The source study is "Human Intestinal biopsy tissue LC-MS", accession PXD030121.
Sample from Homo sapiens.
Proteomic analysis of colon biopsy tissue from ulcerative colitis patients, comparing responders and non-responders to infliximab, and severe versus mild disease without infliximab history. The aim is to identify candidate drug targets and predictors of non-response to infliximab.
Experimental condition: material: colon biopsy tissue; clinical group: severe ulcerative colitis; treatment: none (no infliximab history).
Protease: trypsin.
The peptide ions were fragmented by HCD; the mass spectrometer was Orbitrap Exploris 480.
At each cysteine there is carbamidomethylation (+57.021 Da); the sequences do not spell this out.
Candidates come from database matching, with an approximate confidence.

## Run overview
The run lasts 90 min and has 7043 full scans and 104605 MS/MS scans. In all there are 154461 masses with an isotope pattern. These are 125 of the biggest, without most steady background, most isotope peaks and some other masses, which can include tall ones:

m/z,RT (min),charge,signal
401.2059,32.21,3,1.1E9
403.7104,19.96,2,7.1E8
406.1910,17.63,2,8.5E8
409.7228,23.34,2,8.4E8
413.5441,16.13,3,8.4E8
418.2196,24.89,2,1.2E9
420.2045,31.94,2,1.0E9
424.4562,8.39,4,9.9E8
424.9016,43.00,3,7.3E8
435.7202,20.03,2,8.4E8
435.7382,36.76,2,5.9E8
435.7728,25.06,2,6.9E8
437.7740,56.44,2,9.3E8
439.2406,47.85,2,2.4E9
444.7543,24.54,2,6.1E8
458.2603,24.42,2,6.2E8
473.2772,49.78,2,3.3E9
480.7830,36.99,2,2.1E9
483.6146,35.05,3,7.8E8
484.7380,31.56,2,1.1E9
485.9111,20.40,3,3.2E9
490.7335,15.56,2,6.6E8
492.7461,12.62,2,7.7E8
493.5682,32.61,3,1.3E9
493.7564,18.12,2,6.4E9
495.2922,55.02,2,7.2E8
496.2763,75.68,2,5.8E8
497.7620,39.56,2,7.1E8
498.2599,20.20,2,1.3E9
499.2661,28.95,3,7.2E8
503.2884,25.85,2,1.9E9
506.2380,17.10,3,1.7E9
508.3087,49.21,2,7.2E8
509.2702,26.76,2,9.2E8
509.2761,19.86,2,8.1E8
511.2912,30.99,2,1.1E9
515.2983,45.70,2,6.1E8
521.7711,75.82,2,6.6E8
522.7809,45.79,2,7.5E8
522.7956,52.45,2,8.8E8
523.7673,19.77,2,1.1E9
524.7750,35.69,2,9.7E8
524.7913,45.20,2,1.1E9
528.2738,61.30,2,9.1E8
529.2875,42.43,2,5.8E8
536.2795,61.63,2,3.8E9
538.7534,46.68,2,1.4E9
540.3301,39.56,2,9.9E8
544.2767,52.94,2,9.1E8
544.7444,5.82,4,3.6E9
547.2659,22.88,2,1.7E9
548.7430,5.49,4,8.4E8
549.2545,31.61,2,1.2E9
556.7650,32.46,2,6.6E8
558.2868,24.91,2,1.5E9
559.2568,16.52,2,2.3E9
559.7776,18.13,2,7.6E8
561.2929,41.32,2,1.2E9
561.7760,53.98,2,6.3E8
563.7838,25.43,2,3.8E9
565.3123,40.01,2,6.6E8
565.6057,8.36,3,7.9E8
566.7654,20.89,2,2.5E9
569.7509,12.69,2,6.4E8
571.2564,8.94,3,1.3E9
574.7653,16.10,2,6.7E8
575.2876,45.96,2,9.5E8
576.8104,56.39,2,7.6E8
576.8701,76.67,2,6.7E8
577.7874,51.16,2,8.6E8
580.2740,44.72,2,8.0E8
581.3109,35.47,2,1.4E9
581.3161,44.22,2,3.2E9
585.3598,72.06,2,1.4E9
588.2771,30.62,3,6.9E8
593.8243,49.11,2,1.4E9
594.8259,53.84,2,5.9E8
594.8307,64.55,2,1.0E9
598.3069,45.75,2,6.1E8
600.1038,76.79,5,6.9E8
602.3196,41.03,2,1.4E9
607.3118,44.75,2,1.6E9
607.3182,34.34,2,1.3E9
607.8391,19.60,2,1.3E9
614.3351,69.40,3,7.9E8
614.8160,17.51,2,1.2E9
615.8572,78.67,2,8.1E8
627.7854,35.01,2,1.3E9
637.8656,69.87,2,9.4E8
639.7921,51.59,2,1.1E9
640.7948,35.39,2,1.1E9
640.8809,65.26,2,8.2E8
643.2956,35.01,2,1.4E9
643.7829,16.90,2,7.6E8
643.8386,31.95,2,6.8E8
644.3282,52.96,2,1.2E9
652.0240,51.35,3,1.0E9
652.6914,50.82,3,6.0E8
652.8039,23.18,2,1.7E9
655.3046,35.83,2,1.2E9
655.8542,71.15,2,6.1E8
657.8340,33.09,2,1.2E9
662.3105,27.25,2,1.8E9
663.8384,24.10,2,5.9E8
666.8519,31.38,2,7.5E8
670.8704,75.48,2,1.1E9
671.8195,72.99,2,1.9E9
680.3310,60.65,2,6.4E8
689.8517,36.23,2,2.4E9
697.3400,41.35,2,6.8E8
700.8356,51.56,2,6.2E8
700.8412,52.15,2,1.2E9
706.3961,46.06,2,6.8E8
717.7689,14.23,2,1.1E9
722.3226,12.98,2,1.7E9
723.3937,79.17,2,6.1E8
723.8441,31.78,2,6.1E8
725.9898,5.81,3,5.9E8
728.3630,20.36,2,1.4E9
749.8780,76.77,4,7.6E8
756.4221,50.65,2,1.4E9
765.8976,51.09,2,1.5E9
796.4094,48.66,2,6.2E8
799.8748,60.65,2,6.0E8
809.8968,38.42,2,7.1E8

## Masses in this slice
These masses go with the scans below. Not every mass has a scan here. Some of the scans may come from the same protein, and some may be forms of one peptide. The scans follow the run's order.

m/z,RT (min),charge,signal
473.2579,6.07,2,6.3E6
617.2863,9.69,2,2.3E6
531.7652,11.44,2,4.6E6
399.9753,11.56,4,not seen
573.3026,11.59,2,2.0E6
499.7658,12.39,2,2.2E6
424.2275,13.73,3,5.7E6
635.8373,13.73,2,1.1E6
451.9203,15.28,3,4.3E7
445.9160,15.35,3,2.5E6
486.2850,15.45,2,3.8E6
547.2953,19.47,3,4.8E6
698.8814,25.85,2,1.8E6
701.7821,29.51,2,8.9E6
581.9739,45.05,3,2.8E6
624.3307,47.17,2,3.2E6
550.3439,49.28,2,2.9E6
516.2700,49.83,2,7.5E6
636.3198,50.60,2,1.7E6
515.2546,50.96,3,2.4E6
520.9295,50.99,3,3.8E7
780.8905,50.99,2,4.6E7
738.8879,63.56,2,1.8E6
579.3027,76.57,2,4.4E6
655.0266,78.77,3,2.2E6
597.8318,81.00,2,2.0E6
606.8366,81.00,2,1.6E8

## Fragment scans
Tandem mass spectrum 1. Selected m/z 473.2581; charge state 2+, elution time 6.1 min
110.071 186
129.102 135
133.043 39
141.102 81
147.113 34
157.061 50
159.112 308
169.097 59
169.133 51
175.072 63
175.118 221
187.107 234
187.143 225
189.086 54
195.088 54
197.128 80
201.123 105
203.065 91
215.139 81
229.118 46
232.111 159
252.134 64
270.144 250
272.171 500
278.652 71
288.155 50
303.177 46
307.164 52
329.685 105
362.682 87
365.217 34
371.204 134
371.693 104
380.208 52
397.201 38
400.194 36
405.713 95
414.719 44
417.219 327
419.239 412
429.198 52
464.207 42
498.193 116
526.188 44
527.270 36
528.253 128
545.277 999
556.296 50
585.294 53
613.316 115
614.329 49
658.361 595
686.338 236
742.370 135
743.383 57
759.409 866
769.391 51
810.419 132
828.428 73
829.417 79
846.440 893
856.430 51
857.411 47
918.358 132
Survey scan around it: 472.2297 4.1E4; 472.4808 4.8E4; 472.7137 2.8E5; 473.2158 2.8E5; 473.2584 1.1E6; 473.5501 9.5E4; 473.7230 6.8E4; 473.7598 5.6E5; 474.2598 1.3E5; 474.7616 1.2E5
First choice: VSTLQNQR
How sure: 99%
Fragment ions: 159.11: a2, 169.10: b2-18, 175.12: y1, 187.11: b2, 187.14: internal TL-28, 189.09: internal ST, 197.13: internal TL-18, 215.14: internal TL, 270.14: b3-18, 288.16: b3, 303.18: y2, 329.69: y5(2+), 371.20: y6-18(2+), 371.69: y6-17(2+), 380.21: y6(2+), 400.19: y3-17, 414.72: y7-18(2+), 417.22: y3, 527.27: y4-18, 528.25: y4-17, 545.28: y4, 658.36: y5, 759.41: y6, 828.43: y7-18, 829.42: y7-17, 846.44: y7
Likely interfering peptide: SDEGHPFR (2+), giving 203.07: b2, 419.24: y3, 526.19: b5, 556.30: y4, 613.32: y5

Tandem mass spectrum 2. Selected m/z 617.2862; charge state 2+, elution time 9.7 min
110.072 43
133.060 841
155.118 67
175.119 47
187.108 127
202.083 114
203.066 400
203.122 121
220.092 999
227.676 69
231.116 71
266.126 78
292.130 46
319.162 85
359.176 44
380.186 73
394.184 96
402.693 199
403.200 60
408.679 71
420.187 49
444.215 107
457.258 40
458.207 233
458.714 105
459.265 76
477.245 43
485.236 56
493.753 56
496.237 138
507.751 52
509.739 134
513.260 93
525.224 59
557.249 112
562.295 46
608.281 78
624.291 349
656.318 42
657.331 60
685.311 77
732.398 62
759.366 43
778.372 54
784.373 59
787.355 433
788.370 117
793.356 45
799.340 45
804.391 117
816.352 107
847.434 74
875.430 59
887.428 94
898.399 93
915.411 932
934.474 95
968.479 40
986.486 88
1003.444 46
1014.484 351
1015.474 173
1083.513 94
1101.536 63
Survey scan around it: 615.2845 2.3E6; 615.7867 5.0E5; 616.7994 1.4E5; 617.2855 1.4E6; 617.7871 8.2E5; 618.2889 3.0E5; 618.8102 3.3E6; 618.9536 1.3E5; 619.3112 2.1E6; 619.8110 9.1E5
First choice: VMQHQYQVSN
How sure: 99%
Fragment ions: 110.07: immonium H, 133.06: y1, 187.11: internal VS, 202.08: y2-18, 203.07: y2-17, 203.12: a2, 220.09: y2, 231.12: b2, 266.13: internal QH, 292.13: internal QY, 319.16: y3, 359.18: b3, 394.18: b6(2+), 420.19: internal QYQ, 458.21: b7(2+), 496.24: b4, 507.75: b8(2+), 525.22: internal MQHQ, 557.25: internal QHQY, 608.28: prec-18(2+), 624.29: b5, 787.36: b6, 898.40: b7-17, 915.41: b7, 986.49: a8, 1003.44: y8, 1014.48: b8, 1083.51: b9-18, 1101.54: b9

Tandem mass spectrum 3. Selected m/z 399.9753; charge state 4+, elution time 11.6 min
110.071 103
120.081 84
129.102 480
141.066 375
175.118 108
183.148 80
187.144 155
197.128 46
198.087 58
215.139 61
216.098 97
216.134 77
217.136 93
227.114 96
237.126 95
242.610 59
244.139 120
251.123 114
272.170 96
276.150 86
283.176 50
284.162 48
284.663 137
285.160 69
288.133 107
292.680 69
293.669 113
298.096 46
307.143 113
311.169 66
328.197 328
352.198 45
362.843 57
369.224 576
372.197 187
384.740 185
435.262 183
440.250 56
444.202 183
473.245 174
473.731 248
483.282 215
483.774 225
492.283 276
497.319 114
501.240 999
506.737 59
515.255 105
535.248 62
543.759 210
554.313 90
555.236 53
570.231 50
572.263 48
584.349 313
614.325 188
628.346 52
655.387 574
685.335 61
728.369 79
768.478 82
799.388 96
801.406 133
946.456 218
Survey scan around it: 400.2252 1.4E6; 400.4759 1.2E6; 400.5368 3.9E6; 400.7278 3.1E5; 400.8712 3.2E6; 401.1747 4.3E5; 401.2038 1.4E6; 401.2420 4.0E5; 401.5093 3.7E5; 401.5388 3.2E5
First choice: SRQELNTIASKPPR
How sure: 99%
Fragment ions: 175.12: y1, 187.14: internal TI-28, 197.13: internal TI-18, 198.09: internal NT-18, 215.14: internal TI, 216.10: internal NT, 216.13: internal SK, 227.11: b2-17, 242.61: b4-17(2+), 244.14: b2, 251.12: b4(2+), 272.17: y2, 284.16: y5-17(2+), 292.68: y5(2+), 328.20: y6(2+), 352.20: y3-17, 369.22: y3, 372.20: b3, 384.74: y7(2+), 435.26: y8(2+), 473.25: a4, 483.28: y9-18(2+), 483.77: y9-17(2+), 492.28: y9(2+), 497.32: y4, 501.24: b4, 584.35: y5, 614.33: b5, 655.39: y6, 728.37: b6, 768.48: y7

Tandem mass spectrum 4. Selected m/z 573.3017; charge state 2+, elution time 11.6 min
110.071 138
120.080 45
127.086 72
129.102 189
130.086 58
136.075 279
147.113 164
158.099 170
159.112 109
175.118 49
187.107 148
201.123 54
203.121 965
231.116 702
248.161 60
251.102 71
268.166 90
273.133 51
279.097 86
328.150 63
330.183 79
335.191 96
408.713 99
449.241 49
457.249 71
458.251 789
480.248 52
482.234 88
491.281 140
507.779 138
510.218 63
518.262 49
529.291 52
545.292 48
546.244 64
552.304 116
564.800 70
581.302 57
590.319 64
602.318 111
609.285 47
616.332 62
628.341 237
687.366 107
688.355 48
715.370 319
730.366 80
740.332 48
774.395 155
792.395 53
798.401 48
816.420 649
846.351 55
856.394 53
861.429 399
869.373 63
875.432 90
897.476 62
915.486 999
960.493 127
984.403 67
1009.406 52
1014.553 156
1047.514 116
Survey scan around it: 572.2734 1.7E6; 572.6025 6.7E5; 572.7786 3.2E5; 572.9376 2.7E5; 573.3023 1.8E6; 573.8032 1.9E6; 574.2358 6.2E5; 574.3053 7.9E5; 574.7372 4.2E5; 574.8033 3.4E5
First choice: MVVTSHGVSTK
How sure: 99%
Fragment ions: 110.07: immonium H, 129.10: y1-18, 130.09: y1-17, 147.11: y1, 159.11: internal VS-28, 187.11: internal VS, 201.12: internal VT, 203.12: a2, 231.12: b2, 248.16: y2, 330.18: b3, 335.19: y3, 408.71: y8(2+), 449.24: y9-18(2+), 458.25: y9(2+), 491.28: y5, 507.78: y10(2+), 518.26: b5, 628.34: y6, 715.37: y7, 798.40: y8-18, 816.42: y8, 897.48: y9-18, 915.49: y9, 1014.55: y10

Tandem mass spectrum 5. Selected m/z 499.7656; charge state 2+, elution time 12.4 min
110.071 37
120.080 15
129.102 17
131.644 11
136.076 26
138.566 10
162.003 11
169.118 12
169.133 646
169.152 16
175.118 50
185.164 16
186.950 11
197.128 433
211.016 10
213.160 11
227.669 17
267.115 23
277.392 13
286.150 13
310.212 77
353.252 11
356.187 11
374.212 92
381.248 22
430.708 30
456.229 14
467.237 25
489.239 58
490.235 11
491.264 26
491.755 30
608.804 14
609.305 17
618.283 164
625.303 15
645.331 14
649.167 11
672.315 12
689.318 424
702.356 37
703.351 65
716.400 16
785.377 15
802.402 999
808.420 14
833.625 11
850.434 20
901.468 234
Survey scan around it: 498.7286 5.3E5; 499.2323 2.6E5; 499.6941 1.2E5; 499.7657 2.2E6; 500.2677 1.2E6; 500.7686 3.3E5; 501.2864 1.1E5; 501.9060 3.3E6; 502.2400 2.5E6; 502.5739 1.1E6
First choice: PVLAEDAQR
How sure: 99%
Fragment ions: 169.13: a2, 175.12: y1, 185.16: internal VL-28, 197.13: b2, 213.16: internal VL, 286.15: y2-17, 310.21: b3, 353.25: a4, 374.21: y3, 381.25: b4, 489.24: y4, 618.28: y5, 689.32: y6, 785.38: y7-17, 802.40: y7, 901.47: y8

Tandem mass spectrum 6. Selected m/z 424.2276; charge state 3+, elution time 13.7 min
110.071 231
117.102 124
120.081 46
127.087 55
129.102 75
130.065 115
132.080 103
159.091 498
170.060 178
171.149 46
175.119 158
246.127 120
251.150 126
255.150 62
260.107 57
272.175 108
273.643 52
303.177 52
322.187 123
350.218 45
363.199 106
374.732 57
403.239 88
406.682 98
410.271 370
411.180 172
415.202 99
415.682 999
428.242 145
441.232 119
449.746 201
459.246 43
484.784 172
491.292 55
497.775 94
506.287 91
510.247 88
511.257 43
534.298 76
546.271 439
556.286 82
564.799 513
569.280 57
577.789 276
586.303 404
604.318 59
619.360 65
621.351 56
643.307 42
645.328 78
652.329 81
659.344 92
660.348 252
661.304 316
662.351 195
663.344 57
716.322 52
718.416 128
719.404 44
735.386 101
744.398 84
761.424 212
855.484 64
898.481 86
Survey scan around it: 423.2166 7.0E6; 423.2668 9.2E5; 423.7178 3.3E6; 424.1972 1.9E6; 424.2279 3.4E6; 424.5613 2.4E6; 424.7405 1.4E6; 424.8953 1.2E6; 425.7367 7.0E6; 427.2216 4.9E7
First choice: VCLHVQK[Carbamyl]STR
How sure: 85%
Fragment ions: 110.07: immonium H, 175.12: y1, 260.11: b2, 350.22: internal LHV, 363.20: y3, 411.18: internal CLH, 441.23: y7-17(2+), 449.75: y7(2+), 497.78: y8-17(2+), 506.29: y8(2+), 510.25: b4, 534.30: y4, 577.79: y9-17(2+), 586.30: y9(2+), 645.33: y5-17, 662.35: y5, 744.40: y6-17, 761.42: y6, 898.48: y7

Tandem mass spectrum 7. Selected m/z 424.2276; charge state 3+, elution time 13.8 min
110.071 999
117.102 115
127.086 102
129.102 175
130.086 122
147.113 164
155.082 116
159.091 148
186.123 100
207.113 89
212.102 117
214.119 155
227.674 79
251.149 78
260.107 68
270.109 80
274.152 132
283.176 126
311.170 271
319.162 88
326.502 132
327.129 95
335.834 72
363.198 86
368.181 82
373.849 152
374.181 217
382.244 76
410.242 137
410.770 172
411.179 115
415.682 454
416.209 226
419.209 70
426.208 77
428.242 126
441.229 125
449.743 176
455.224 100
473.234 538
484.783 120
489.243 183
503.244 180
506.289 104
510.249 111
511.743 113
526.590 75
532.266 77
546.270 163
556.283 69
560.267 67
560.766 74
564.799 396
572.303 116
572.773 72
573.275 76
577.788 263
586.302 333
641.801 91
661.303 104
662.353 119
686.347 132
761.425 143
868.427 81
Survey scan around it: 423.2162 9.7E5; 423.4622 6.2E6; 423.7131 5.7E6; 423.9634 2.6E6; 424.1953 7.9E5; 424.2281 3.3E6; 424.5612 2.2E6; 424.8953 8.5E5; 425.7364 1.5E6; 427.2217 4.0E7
Same precursor as scan 6 and at about the same time. Shared peaks include that scan's b2, b4, y3, y5, y6, y7(2+), y8(2+) and y9(2+).
First choice: VCLHVQK[Carbamyl]STR
How sure: 85%
Fragment ions: 110.07: immonium H, 260.11: b2, 363.20: y3, 411.18: internal CLH, 441.23: y7-17(2+), 449.74: y7(2+), 506.29: y8(2+), 510.25: b4, 577.79: y9-17(2+), 586.30: y9(2+), 662.35: y5, 761.43: y6

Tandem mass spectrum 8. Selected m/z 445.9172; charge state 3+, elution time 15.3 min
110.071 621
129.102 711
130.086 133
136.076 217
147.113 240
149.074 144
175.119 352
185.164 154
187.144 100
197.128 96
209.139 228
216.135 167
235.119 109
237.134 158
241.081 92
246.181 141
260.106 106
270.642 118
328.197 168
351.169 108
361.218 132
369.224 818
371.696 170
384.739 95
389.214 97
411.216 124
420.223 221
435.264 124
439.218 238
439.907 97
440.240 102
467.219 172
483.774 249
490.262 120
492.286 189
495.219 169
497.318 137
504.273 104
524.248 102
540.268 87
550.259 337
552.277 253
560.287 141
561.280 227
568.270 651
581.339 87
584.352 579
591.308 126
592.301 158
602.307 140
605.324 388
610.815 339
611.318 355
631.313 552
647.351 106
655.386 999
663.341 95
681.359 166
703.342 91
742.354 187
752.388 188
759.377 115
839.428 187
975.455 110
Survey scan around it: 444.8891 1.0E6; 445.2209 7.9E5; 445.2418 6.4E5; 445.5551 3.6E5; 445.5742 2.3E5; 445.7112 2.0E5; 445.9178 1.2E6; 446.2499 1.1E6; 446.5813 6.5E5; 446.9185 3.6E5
Against scan 3, the neutral mass is about 261.14 Da lighter. The peaks in common include that scan's y3, y4, y5, y6, y6(2+), y7(2+), y8(2+) and y9(2+). Shifted by that mass: that scan's b6 to 467.22 (b4 here).
First choice: QE[Dehydrated]LNTIASKPPR
How sure: 55%
Close rivals: QELNT[Dehydrated]IASKPPR (15%)
Fragment ions (first sequence): 175.12: y1, 328.20: y6(2+), 369.22: y3, 384.74: y7(2+), 435.26: y8(2+), 439.91: prec-18(3+), 440.24: prec-17(3+), 467.22: b4, 483.77: y9-17(2+), 492.29: y9(2+), 497.32: y4, 550.26: b5-18, 568.27: b5, 584.35: y5, 655.39: y6, 663.34: b6-18, 681.36: b6, 752.39: b7, 839.43: b8

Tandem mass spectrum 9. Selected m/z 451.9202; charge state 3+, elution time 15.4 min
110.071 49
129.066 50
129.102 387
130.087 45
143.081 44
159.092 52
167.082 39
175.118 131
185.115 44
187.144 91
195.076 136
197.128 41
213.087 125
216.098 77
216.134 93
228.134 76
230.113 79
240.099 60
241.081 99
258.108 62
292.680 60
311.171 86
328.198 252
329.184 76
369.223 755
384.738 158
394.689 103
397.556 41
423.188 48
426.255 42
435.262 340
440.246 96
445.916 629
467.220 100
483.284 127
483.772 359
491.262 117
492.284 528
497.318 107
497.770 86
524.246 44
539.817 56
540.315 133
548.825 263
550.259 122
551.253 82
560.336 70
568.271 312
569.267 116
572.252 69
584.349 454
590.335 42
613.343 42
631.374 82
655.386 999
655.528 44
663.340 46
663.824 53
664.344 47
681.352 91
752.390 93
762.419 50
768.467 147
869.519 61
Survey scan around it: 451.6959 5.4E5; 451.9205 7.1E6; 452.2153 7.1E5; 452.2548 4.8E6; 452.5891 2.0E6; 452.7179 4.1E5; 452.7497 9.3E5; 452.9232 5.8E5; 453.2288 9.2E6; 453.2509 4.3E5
Compared with scan 3, the neutral mass is about 243.13 Da lighter. Shared peaks include that scan's y5, y5(2+), y6, y6(2+), y7, y7(2+), y8(2+) and y9(2+). Shifted by that mass: that scan's b4 to 258.11 (b2 here).
First choice: QELNTIASKPPR
How sure: 99%
Fragment ions: 175.12: y1, 185.12: y3(2+), 216.10: internal NT, 216.13: internal SK, 228.13: internal LN, 230.11: a2, 240.10: b2-18, 241.08: b2-17, 258.11: b2, 292.68: y5(2+), 311.17: internal LNT-18, 328.20: y6(2+), 329.18: internal LNT, 369.22: y3, 384.74: y7(2+), 426.26: y8-18(2+), 435.26: y8(2+), 445.92: prec-18(3+), 467.22: b4-18, 483.77: y9-17(2+), 492.28: y9(2+), 497.32: y4, 539.82: y10-18(2+), 540.32: y10-17(2+), 548.83: y10(2+), 568.27: b5-18, 584.35: y5, 613.34: y11(2+), 655.39: y6, 681.35: b6-18, 752.39: b7-18, 768.47: y7, 869.52: y8

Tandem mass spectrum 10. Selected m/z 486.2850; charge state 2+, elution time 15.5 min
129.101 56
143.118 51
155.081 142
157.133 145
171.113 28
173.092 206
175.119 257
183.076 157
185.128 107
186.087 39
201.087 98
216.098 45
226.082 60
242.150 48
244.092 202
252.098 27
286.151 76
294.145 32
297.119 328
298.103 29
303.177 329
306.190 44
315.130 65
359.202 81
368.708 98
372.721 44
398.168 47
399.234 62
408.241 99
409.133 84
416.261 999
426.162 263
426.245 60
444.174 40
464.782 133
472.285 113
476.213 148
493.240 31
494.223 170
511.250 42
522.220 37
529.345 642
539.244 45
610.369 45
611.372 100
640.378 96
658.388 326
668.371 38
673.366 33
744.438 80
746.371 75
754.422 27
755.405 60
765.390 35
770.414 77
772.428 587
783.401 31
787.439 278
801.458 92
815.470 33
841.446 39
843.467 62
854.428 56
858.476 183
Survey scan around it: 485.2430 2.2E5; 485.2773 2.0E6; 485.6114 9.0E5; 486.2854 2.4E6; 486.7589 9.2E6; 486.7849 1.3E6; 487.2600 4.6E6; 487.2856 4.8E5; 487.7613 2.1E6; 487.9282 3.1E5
First choice: IAGSK[Carbamyl]LSPR
How sure: 90%
Fragment ions: 157.13: a2, 175.12: y1, 185.13: b2, 242.15: b3, 359.20: y3, 472.29: y4, 770.41: y7-17, 787.44: y7, 841.45: y8-17, 858.48: y8

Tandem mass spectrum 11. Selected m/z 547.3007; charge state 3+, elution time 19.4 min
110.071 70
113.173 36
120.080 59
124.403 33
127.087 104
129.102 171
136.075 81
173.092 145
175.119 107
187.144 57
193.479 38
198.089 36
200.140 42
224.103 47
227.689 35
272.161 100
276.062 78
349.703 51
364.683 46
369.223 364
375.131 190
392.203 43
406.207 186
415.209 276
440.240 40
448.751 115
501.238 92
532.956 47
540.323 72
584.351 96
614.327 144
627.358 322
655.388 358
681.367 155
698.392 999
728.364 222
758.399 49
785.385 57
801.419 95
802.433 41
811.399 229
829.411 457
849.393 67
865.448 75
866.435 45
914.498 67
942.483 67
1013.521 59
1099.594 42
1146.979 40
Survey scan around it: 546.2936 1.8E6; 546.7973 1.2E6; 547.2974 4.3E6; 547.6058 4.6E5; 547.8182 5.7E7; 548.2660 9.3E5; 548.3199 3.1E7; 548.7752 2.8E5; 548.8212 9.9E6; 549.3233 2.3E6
Relative to scan 3, this peptide measures about 43.01 Da heavier. The peaks in common include scan 3's b4, b5, b6, y1 and y3. Shifted by that mass, divided by the ion's charge: that scan's y4 to 540.32, y5 to 627.36, y6 to 698.39, y6(2+) to 349.70.
First choice: SRQELNTIASK[Carbamyl]PPR
How sure: 90%
Fragment ions: 175.12: y1, 272.16: internal IAS, 349.70: y6(2+), 364.68: b6(2+), 369.22: y3, 406.21: b7-18(2+), 415.21: b7(2+), 501.24: b4, 540.32: y4, 614.33: b5, 627.36: y5, 681.37: y6-17, 698.39: y6, 728.36: b6, 801.42: a7, 811.40: b7-18, 829.41: b7, 914.50: a8, 942.48: b8, 1013.52: b9

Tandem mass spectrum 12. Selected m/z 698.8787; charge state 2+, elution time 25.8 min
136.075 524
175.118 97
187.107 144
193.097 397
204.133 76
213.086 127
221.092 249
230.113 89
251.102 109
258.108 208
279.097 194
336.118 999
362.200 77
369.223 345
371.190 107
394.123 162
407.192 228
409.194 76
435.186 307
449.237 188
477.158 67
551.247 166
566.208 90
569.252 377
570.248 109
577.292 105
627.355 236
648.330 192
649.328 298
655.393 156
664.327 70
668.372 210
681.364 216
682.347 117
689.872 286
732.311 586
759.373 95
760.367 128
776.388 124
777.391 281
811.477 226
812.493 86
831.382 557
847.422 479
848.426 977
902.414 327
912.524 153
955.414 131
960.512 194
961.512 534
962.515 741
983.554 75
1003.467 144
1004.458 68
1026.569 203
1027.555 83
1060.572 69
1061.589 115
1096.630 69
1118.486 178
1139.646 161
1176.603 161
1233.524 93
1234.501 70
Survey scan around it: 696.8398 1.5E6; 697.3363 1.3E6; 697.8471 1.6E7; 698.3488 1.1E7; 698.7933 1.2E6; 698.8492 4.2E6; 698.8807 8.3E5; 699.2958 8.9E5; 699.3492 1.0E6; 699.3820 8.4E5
Compared with scan 9, this peptide measures about 43.00 Da heavier. Shared peaks include scan 9's b2, y1 and y3. Shifted by that mass: that scan's y5 to 627.36, y7 to 811.48, y8 to 912.52.
First choice: QELNTIASK[Carbamyl]PPR
How sure: 90%
Fragment ions: 175.12: y1, 230.11: a2, 258.11: b2, 369.22: y3, 371.19: b3, 569.25: b5-17, 627.36: y5, 689.87: prec-18(2+), 811.48: y7, 912.52: y8, 1026.57: y9, 1139.65: y10

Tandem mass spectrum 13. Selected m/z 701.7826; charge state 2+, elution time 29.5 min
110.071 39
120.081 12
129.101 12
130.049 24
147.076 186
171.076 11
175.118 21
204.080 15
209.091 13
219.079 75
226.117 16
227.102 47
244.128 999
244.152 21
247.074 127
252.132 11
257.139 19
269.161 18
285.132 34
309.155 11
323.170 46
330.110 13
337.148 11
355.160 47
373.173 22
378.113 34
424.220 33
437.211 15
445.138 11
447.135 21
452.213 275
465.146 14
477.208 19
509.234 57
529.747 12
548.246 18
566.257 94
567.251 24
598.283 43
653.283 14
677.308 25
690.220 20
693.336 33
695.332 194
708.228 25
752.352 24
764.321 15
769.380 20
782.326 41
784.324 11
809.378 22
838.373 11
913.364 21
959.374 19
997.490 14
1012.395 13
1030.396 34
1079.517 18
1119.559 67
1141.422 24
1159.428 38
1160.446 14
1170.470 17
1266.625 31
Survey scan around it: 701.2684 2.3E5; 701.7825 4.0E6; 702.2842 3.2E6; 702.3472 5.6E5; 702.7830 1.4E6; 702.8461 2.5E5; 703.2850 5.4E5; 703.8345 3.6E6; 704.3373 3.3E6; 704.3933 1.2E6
First choice: DMMSEGGPPGAEPQ
How sure: 99%
Fragment ions: 130.05: y1-17, 147.08: y1, 219.08: a2, 226.12: y2-18, 227.10: y2-17, 244.13: y2, 247.07: b2, 252.13: internal GPP, 309.16: internal GGPP, 323.17: internal PPGA, 355.16: y3-18, 373.17: y3, 378.11: b3, 447.14: b4-18, 452.21: internal PPGAE, 465.15: b4, 598.28: y6, 690.22: b7-18, 695.33: y7, 708.23: b7, 752.35: y8, 809.38: y9, 1012.40: b11-18, 1030.40: b11, 1141.42: b12-18, 1159.43: b12

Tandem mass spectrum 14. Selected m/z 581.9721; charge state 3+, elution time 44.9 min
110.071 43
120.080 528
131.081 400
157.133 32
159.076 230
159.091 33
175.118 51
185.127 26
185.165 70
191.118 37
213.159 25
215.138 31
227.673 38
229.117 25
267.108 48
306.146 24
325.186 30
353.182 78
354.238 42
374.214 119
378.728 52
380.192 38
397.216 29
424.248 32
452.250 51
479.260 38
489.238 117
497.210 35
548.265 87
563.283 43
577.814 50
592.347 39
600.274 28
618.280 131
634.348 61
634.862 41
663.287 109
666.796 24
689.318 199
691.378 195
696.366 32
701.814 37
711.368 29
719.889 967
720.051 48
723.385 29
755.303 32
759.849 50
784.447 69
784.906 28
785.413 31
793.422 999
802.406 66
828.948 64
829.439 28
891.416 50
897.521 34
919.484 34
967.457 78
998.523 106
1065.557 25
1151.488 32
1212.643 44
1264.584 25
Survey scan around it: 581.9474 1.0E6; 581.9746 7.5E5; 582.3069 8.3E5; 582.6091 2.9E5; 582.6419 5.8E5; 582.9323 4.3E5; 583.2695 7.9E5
Against scan 5, this peptide measures about 745.38 Da heavier. The peaks in common include scan 5's y1, y3, y4, y5, y6 and y7.
First choice: SAFGNLRPVLAEDAQR
How sure: 99%
Fragment ions: 120.08: immonium F, 131.08: a2, 157.13: internal LA-28, 159.08: b2, 175.12: y1, 185.13: internal LA, 185.17: internal VL-28, 213.16: internal VL, 306.15: b3, 374.21: y3, 489.24: y4, 577.81: y10(2+), 600.27: y5-18, 618.28: y5, 634.35: y11(2+), 689.32: y6, 691.38: y12(2+), 711.37: y13-17(2+), 719.89: y13(2+), 784.91: y14-17(2+), 785.41: y14-17(2+) 13C, 793.42: y14(2+), 802.41: y7, 828.95: y15(2+), 998.52: y9

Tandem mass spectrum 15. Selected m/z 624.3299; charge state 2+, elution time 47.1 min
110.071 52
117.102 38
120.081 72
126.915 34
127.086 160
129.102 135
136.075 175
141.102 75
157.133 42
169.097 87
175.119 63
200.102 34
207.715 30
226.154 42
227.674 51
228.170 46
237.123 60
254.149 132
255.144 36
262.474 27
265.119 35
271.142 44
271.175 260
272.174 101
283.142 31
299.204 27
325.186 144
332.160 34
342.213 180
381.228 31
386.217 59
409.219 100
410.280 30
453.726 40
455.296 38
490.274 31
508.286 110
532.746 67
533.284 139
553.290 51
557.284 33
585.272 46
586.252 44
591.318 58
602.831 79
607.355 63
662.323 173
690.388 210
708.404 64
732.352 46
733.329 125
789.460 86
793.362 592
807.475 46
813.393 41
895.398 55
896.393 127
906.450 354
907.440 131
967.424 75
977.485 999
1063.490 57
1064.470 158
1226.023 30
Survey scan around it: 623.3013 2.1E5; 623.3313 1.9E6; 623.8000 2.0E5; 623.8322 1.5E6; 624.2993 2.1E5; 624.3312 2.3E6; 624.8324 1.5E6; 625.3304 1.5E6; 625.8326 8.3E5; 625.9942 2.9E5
First choice: VK[Carbamyl]AIMEFNPR
How sure: 60%
Close rivals: [Carbamyl]-VKAIMEFNPR (30%)
Fragment ions (first sequence): 120.08: immonium F, 175.12: y1, 254.15: b2-17, 255.14: y2-17, 271.18: b2, 272.17: y2, 325.19: b3-17, 342.21: b3, 386.22: y3, 453.73: y7(2+), 455.30: b4, 533.28: y4, 662.32: y5, 793.36: y6, 906.45: y7, 977.49: y8

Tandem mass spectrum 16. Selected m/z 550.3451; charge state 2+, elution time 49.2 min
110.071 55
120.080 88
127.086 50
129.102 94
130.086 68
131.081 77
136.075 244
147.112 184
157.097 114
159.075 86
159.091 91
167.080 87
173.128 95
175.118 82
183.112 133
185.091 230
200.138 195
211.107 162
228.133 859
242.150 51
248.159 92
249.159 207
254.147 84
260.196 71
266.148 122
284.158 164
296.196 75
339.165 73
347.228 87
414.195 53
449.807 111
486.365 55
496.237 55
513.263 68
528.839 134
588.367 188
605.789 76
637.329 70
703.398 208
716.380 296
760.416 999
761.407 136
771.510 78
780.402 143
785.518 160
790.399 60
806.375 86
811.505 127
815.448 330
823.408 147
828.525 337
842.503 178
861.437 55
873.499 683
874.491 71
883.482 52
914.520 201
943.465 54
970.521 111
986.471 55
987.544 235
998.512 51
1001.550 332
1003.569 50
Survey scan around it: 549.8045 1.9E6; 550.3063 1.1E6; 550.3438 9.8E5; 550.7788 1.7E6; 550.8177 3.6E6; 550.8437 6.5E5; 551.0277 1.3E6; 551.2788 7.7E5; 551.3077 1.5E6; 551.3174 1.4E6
First choice: ASLGNK[Carbamyl]LLLK
How sure: 40%
Fragment ions: 129.10: y1-18, 130.09: y1-17, 131.08: a2, 147.11: y1, 159.08: b2, 254.15: b3-18, 260.20: y2, 486.37: y4, 771.51: y6, 811.51: y7-17, 828.53: y7

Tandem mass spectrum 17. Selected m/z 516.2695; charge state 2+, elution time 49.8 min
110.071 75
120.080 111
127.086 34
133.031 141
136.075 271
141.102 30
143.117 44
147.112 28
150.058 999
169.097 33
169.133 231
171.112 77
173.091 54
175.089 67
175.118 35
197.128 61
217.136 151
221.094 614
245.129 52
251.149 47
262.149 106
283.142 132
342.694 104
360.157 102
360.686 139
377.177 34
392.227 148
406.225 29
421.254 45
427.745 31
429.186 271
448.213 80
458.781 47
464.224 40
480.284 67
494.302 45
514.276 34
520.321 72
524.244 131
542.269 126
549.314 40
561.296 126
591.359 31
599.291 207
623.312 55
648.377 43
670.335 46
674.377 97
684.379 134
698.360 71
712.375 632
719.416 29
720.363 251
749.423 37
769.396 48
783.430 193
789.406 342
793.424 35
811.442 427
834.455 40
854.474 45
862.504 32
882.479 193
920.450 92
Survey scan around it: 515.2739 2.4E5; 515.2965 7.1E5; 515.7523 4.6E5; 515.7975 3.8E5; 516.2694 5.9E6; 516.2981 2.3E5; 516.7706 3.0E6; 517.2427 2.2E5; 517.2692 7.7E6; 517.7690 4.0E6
First choice: YQHIGLVAM
How sure: 99%
Fragment ions: 110.07: immonium H, 136.08: immonium Y, 143.12: internal IG-28, 150.06: y1, 171.11: internal IG, 221.09: y2, 251.15: internal HI, 406.23: b7(2+), 421.25: internal HIGL, 429.19: b3, 514.28: a4, 542.27: b4, 599.29: b5, 684.38: a6, 712.38: b6, 793.42: b7-18, 811.44: b7, 882.48: b8

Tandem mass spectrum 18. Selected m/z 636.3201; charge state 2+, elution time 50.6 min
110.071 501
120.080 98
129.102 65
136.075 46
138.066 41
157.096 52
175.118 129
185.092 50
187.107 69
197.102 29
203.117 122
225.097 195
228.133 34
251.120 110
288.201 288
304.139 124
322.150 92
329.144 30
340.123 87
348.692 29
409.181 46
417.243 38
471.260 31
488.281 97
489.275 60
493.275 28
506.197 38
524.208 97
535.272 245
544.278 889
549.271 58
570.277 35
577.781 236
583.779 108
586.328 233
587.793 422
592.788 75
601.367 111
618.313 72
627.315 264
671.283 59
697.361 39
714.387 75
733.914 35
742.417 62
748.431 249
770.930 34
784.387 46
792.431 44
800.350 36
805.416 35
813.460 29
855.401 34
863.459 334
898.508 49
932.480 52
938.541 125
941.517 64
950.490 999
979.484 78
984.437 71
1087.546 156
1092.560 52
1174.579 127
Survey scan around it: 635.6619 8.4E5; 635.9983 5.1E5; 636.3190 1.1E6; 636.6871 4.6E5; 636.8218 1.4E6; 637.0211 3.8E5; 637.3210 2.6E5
First choice: PSHSDFLAELR
How sure: 99%
Fragment ions: 110.07: immonium H, 120.08: immonium F, 157.10: a2, 175.12: y1, 185.09: b2, 197.10: internal SH-28, 225.10: internal SH, 288.20: y2, 304.14: b3-18, 322.15: b3, 340.12: internal HSD, 409.18: b4, 417.24: y3, 488.28: y4, 506.20: b5-18, 524.21: b5, 535.27: y9-18(2+), 544.28: y9(2+), 587.79: y10(2+), 601.37: y5, 627.32: prec-18(2+), 748.43: y6, 855.40: b8, 863.46: y7, 932.48: y8-18, 950.49: y8, 984.44: b9, 1087.55: y9, 1174.58: y10

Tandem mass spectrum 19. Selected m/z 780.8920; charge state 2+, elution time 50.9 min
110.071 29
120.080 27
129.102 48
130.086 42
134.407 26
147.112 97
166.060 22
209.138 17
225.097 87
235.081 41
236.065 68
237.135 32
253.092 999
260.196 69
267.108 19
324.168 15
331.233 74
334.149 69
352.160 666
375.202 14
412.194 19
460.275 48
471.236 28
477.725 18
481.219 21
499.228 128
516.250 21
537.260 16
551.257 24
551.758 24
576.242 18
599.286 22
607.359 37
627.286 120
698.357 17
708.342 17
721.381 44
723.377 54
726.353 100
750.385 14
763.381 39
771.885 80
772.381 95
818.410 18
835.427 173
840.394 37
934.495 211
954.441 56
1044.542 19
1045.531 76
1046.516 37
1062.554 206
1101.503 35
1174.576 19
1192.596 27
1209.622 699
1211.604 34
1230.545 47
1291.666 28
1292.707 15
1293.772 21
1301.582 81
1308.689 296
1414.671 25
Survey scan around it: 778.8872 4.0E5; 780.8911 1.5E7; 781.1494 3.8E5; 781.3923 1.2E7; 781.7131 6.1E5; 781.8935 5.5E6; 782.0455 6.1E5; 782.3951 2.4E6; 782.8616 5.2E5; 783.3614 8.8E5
First choice: DHVFQVNNFEALK
How sure: 99%
Fragment ions: 110.07: immonium H, 120.08: immonium F, 129.10: y1-18, 130.09: y1-17, 147.11: y1, 209.14: internal HV-28, 225.10: a2, 235.08: b2-18, 237.14: internal HV, 253.09: b2, 260.20: y2, 324.17: a3, 331.23: y3, 334.15: b3-18, 352.16: b3, 375.20: internal VFQ, 460.28: y4, 471.24: a4, 477.73: b8(2+), 481.22: b4-18, 499.23: b4, 551.26: b9(2+), 551.76: b9(2+) 13C, 627.29: b5, 698.36: a6, 708.34: b6-18, 721.38: y6, 723.38: y12(2+), 726.35: b6, 771.89: prec-18(2+), 772.38: prec-17(2+), 835.43: y7, 840.39: b7, 934.50: y8, 954.44: b8, 1044.54: y9-18, 1045.53: y9-17, 1062.55: y9, 1101.50: b9, 1192.60: y10-17, 1209.62: y10, 1230.55: b10, 1291.67: y11-17, 1301.58: b11, 1308.69: y11, 1414.67: b12

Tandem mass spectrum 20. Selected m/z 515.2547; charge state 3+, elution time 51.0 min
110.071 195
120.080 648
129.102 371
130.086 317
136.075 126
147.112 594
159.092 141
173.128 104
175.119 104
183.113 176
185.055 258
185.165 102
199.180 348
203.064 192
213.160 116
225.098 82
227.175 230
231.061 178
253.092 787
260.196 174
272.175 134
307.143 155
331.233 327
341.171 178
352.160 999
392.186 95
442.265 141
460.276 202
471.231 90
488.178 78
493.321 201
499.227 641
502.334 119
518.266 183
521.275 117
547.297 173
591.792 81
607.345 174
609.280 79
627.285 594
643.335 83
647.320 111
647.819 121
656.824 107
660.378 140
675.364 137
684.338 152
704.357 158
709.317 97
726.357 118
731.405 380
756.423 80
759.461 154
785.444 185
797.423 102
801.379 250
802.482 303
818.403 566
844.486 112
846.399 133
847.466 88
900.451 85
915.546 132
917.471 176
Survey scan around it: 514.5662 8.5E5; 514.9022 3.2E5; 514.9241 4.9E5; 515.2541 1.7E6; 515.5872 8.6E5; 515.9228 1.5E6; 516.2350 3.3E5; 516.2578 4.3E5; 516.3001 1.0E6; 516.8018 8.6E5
Against scan 19, the neutral mass is about 17.03 Da lighter. Shared peaks include scan 19's b3, b4, b5, b6, y1, y2, y3 and y4. Shifted by that mass: scan 19's y6 to 704.36, y7 to 818.40, y8 to 917.47.
First choice: DHVFQVNN[Ammonia-loss]FEALK
How sure: 60%
Close rivals: DHVFQVN[Ammonia-loss]NFEALK (15%)
Fragment ions (first sequence): 110.07: immonium H, 120.08: immonium F, 129.10: y1-18, 130.09: y1-17, 147.11: y1, 225.10: a2, 253.09: b2, 260.20: y2, 331.23: y3, 352.16: b3, 442.27: y4-18, 460.28: y4, 471.23: a4, 488.18: internal NN[Ammonia-loss]FE, 499.23: b4, 607.35: y5, 609.28: b5-18, 627.29: b5, 704.36: y6, 726.36: b6, 801.38: y7-17, 818.40: y7, 900.45: y8-17, 917.47: y8

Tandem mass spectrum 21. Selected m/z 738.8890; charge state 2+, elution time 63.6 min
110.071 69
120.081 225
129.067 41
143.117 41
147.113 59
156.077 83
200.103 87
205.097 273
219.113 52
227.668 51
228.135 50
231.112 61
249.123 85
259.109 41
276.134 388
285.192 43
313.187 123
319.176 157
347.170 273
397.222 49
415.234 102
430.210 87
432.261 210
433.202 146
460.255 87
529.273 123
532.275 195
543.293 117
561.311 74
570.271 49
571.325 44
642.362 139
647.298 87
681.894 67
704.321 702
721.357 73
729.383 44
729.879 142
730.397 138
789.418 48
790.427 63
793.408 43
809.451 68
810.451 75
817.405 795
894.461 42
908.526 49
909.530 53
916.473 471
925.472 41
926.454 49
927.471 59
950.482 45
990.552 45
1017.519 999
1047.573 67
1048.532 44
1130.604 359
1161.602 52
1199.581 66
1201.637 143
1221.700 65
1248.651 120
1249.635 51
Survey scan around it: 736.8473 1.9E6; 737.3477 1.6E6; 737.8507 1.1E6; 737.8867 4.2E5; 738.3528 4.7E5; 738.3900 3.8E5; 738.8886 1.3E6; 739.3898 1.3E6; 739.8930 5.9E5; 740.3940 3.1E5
First choice: FGAALTVLGDVNGDK
How sure: 99%
Fragment ions: 120.08: immonium F, 129.07: internal GA, 147.11: y1, 200.10: internal GAA, 205.10: b2, 276.13: b3, 313.19: internal GAAL, 319.18: a4, 347.17: b4, 432.26: a5, 433.20: y4, 460.26: b5, 532.28: y5, 543.29: b6-18, 642.36: b7-18, 647.30: y6, 704.32: y7, 729.88: prec-18(2+), 817.41: y8, 916.47: y9, 1017.52: y10, 1130.60: y11, 1201.64: y12

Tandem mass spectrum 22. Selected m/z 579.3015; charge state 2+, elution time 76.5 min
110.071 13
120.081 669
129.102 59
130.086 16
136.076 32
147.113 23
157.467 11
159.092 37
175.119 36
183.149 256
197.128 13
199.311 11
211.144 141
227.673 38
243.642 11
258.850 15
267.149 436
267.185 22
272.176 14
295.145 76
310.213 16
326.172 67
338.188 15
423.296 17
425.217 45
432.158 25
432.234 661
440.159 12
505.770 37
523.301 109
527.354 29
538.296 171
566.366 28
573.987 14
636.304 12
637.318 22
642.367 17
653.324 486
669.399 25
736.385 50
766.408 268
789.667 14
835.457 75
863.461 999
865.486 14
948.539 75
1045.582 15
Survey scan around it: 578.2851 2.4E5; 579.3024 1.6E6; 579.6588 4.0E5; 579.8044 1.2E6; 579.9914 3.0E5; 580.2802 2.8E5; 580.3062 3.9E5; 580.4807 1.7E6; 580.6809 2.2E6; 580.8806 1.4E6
First choice: FFPLDLSYR
How sure: 99%
Fragment ions: 120.08: immonium F, 136.08: immonium Y, 175.12: y1, 183.15: internal PL-28, 211.14: internal PL, 267.15: a2, 295.15: b2, 326.17: internal PLD, 425.22: y3, 432.23: y7(2+), 505.77: y8(2+), 538.30: y4, 636.30: y5-17, 653.32: y5, 766.41: y6, 863.46: y7

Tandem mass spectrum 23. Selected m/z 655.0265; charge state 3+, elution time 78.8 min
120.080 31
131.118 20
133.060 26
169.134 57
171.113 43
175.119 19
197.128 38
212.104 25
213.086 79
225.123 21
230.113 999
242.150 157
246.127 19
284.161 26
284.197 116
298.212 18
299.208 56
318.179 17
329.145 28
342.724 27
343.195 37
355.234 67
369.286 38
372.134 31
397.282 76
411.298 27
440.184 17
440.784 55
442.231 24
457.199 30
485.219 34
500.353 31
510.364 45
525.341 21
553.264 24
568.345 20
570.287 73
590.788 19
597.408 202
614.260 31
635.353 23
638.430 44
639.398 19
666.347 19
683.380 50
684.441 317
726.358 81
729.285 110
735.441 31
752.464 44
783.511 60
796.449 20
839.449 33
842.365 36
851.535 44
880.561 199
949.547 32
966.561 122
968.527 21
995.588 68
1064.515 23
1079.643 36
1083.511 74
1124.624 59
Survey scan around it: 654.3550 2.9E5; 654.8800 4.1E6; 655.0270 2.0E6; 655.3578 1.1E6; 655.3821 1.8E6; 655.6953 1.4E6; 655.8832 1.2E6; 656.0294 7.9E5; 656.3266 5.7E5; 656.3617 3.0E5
First choice: LQLPNCIEDPVSPIVLR
How sure: 99%
Fragment ions: 175.12: y1, 225.12: b2-17, 242.15: b2, 284.16: internal PVS, 299.21: y5(2+), 342.72: y6(2+), 355.23: b3, 372.13: internal PNC, 440.78: y8(2+), 485.22: internal LPNC, 500.35: y4, 597.41: y5, 614.26: internal PNCIE, 684.44: y6, 726.36: b6, 729.29: internal PNCIED, 783.51: y7, 839.45: b7, 880.56: y8, 995.59: y9, 1083.51: b9, 1124.62: y10

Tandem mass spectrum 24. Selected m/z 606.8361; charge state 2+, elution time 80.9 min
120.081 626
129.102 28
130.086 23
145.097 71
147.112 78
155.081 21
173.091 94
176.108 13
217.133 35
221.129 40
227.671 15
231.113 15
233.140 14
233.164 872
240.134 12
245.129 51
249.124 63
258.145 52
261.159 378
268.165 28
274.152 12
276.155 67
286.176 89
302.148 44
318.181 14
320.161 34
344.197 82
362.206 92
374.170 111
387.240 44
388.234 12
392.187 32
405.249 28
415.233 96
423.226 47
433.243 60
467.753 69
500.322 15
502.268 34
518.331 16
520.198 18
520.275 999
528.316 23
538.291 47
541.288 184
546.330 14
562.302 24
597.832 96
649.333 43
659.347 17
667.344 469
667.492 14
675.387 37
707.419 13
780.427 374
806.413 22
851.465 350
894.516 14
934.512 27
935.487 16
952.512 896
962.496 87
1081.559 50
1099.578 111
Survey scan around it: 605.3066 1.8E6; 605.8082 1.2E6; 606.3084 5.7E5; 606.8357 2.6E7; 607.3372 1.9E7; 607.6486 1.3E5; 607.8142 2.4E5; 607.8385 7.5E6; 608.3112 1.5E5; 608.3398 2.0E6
First choice: LFTALFPFEK
How sure: 99%
Fragment ions: 120.08: immonium F, 129.10: y1-18, 130.09: y1-17, 145.10: internal TA-28, 147.11: y1, 155.08: internal TA-18, 173.09: internal TA, 217.13: internal FP-28, 221.13: internal FT-28, 231.11: internal FT-18, 233.16: a2, 245.13: internal FP, 249.12: internal FT, 258.15: y2-18, 261.16: b2, 268.17: internal TAL-18, 276.16: y2, 286.18: internal TAL, 302.15: internal FTA-18, 320.16: internal FTA, 344.20: b3-18, 362.21: b3, 374.17: internal PFE, 405.25: a4, 415.23: b4-18, 423.23: y3, 433.24: b4, 467.75: y8-18(2+), 502.27: y4-18, 518.33: a5, 520.28: y4, 528.32: b5-18, 541.29: y9-18(2+), 546.33: b5, 597.83: prec-18(2+), 649.33: y5-18, 667.34: y5, 675.39: b6-18, 780.43: y6, 851.47: y7, 935.49: y8-17, 952.51: y8, 1081.56: y9-18, 1099.58: y9

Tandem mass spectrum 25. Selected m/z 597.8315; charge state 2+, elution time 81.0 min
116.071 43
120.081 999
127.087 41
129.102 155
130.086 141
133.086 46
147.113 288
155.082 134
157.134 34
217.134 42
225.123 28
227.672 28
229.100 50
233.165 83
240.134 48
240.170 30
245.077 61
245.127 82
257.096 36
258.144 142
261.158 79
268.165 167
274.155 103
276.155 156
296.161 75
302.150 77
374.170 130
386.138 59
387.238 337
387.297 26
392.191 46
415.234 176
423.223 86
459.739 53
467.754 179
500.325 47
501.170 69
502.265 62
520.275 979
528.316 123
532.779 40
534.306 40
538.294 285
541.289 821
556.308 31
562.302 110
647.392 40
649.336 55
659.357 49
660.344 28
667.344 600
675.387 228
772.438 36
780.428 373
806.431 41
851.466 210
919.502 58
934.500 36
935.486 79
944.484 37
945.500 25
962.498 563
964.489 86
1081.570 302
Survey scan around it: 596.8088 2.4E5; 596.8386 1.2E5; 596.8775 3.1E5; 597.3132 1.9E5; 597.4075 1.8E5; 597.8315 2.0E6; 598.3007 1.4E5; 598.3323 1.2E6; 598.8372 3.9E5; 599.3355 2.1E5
Compared with scan 24, this peptide measures about 18.01 Da lighter. The peaks in common include that scan's b2, y1, y2, y3, y4, y5, y6 and y7. Shifted by that mass: that scan's b4 to 415.23, b5 to 528.32, y8 to 934.50, y9 to 1081.57.
First choice: LFT[Dehydrated]ALFPFEK
How sure: 90%
Fragment ions: 120.08: immonium F, 127.09: internal T[Dehydrated]A-28, 129.10: y1-18, 130.09: y1-17, 147.11: y1, 155.08: internal T[Dehydrated]A, 217.13: internal FP-28, 233.17: a2, 245.13: internal FP, 258.14: y2-18, 261.16: b2, 268.17: internal T[Dehydrated]AL, 276.16: y2, 302.15: internal FT[Dehydrated]A, 374.17: internal PFE, 387.24: a4, 415.23: b4, 423.22: y3, 467.75: y8(2+), 500.33: a5, 502.27: y4-18, 520.28: y4, 528.32: b5, 532.78: y9-17(2+), 541.29: y9(2+), 647.39: a6, 649.34: y5-18, 667.34: y5, 675.39: b6, 772.44: b7, 780.43: y6, 851.47: y7, 919.50: b8, 934.50: y8, 1081.57: y9

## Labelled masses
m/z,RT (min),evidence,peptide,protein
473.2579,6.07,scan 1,VSTLQNQR,ITGAM
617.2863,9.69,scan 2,VMQHQYQVSN,ITGAM
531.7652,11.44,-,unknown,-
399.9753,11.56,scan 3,SRQELNTIASKPPR,ITGAM
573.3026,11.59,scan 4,MVVTSHGVSTK,ITGAM
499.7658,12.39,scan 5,PVLAEDAQR,ITGAM
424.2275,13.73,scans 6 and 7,VCLHVQK[Carbamyl]STR,ITGAM
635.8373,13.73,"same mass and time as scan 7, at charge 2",VCLHVQK[Carbamyl]STR,ITGAM
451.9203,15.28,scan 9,QELNTIASKPPR,ITGAM
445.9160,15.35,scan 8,QE[Dehydrated]LNTIASKPPR (uncertain),"ITGAM, if the peptide is right"
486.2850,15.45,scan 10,IAGSK[Carbamyl]LSPR,ITGAM
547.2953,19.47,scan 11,SRQELNTIASK[Carbamyl]PPR,ITGAM
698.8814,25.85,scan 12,QELNTIASK[Carbamyl]PPR,ITGAM
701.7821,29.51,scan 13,DMMSEGGPPGAEPQ,ITGAM
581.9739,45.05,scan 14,SAFGNLRPVLAEDAQR,ITGAM
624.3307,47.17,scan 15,VK[Carbamyl]AIMEFNPR (site uncertain),ITGAM
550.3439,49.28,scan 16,ASLGNK[Carbamyl]LLLK (only a guess),"ITGAM, if the peptide is right"
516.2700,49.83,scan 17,YQHIGLVAM,ITGAM
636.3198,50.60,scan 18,PSHSDFLAELR,ITGAM
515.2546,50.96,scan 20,DHVFQVNN[Ammonia-loss]FEALK (uncertain),"ITGAM, if the peptide is right"
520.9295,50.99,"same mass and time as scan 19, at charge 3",DHVFQVNNFEALK,ITGAM
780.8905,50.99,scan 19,DHVFQVNNFEALK,ITGAM
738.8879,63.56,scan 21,FGAALTVLGDVNGDK,ITGAM (or a close relative)
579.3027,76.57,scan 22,FFPLDLSYR,ITGAM
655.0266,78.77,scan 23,LQLPNCIEDPVSPIVLR,ITGAM
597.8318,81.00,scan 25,LFT[Dehydrated]ALFPFEK,ITGAM
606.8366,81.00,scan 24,LFTALFPFEK,ITGAM

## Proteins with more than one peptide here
- Scans 1, 2, 3, 4, 5, 6, 7, 9, 10, 11, 12, 13, 14, 15, 17, 18, 19, 21, 22, 23, 24 and 25: 18 peptides of Integrin alpha-M (ITGAM, P11215). These scans cover residues 296-322, 426-434, 520-534, 571-579, 620-629, 653-662, 716-732, 743-768, 821-829, 831-838, 927-937, 950-959, 1005-1015 and 1139-1152 of its 1152 residues. 1 of the peptides could also come from a close relative. Scans 8, 16 and 20 may belong here too.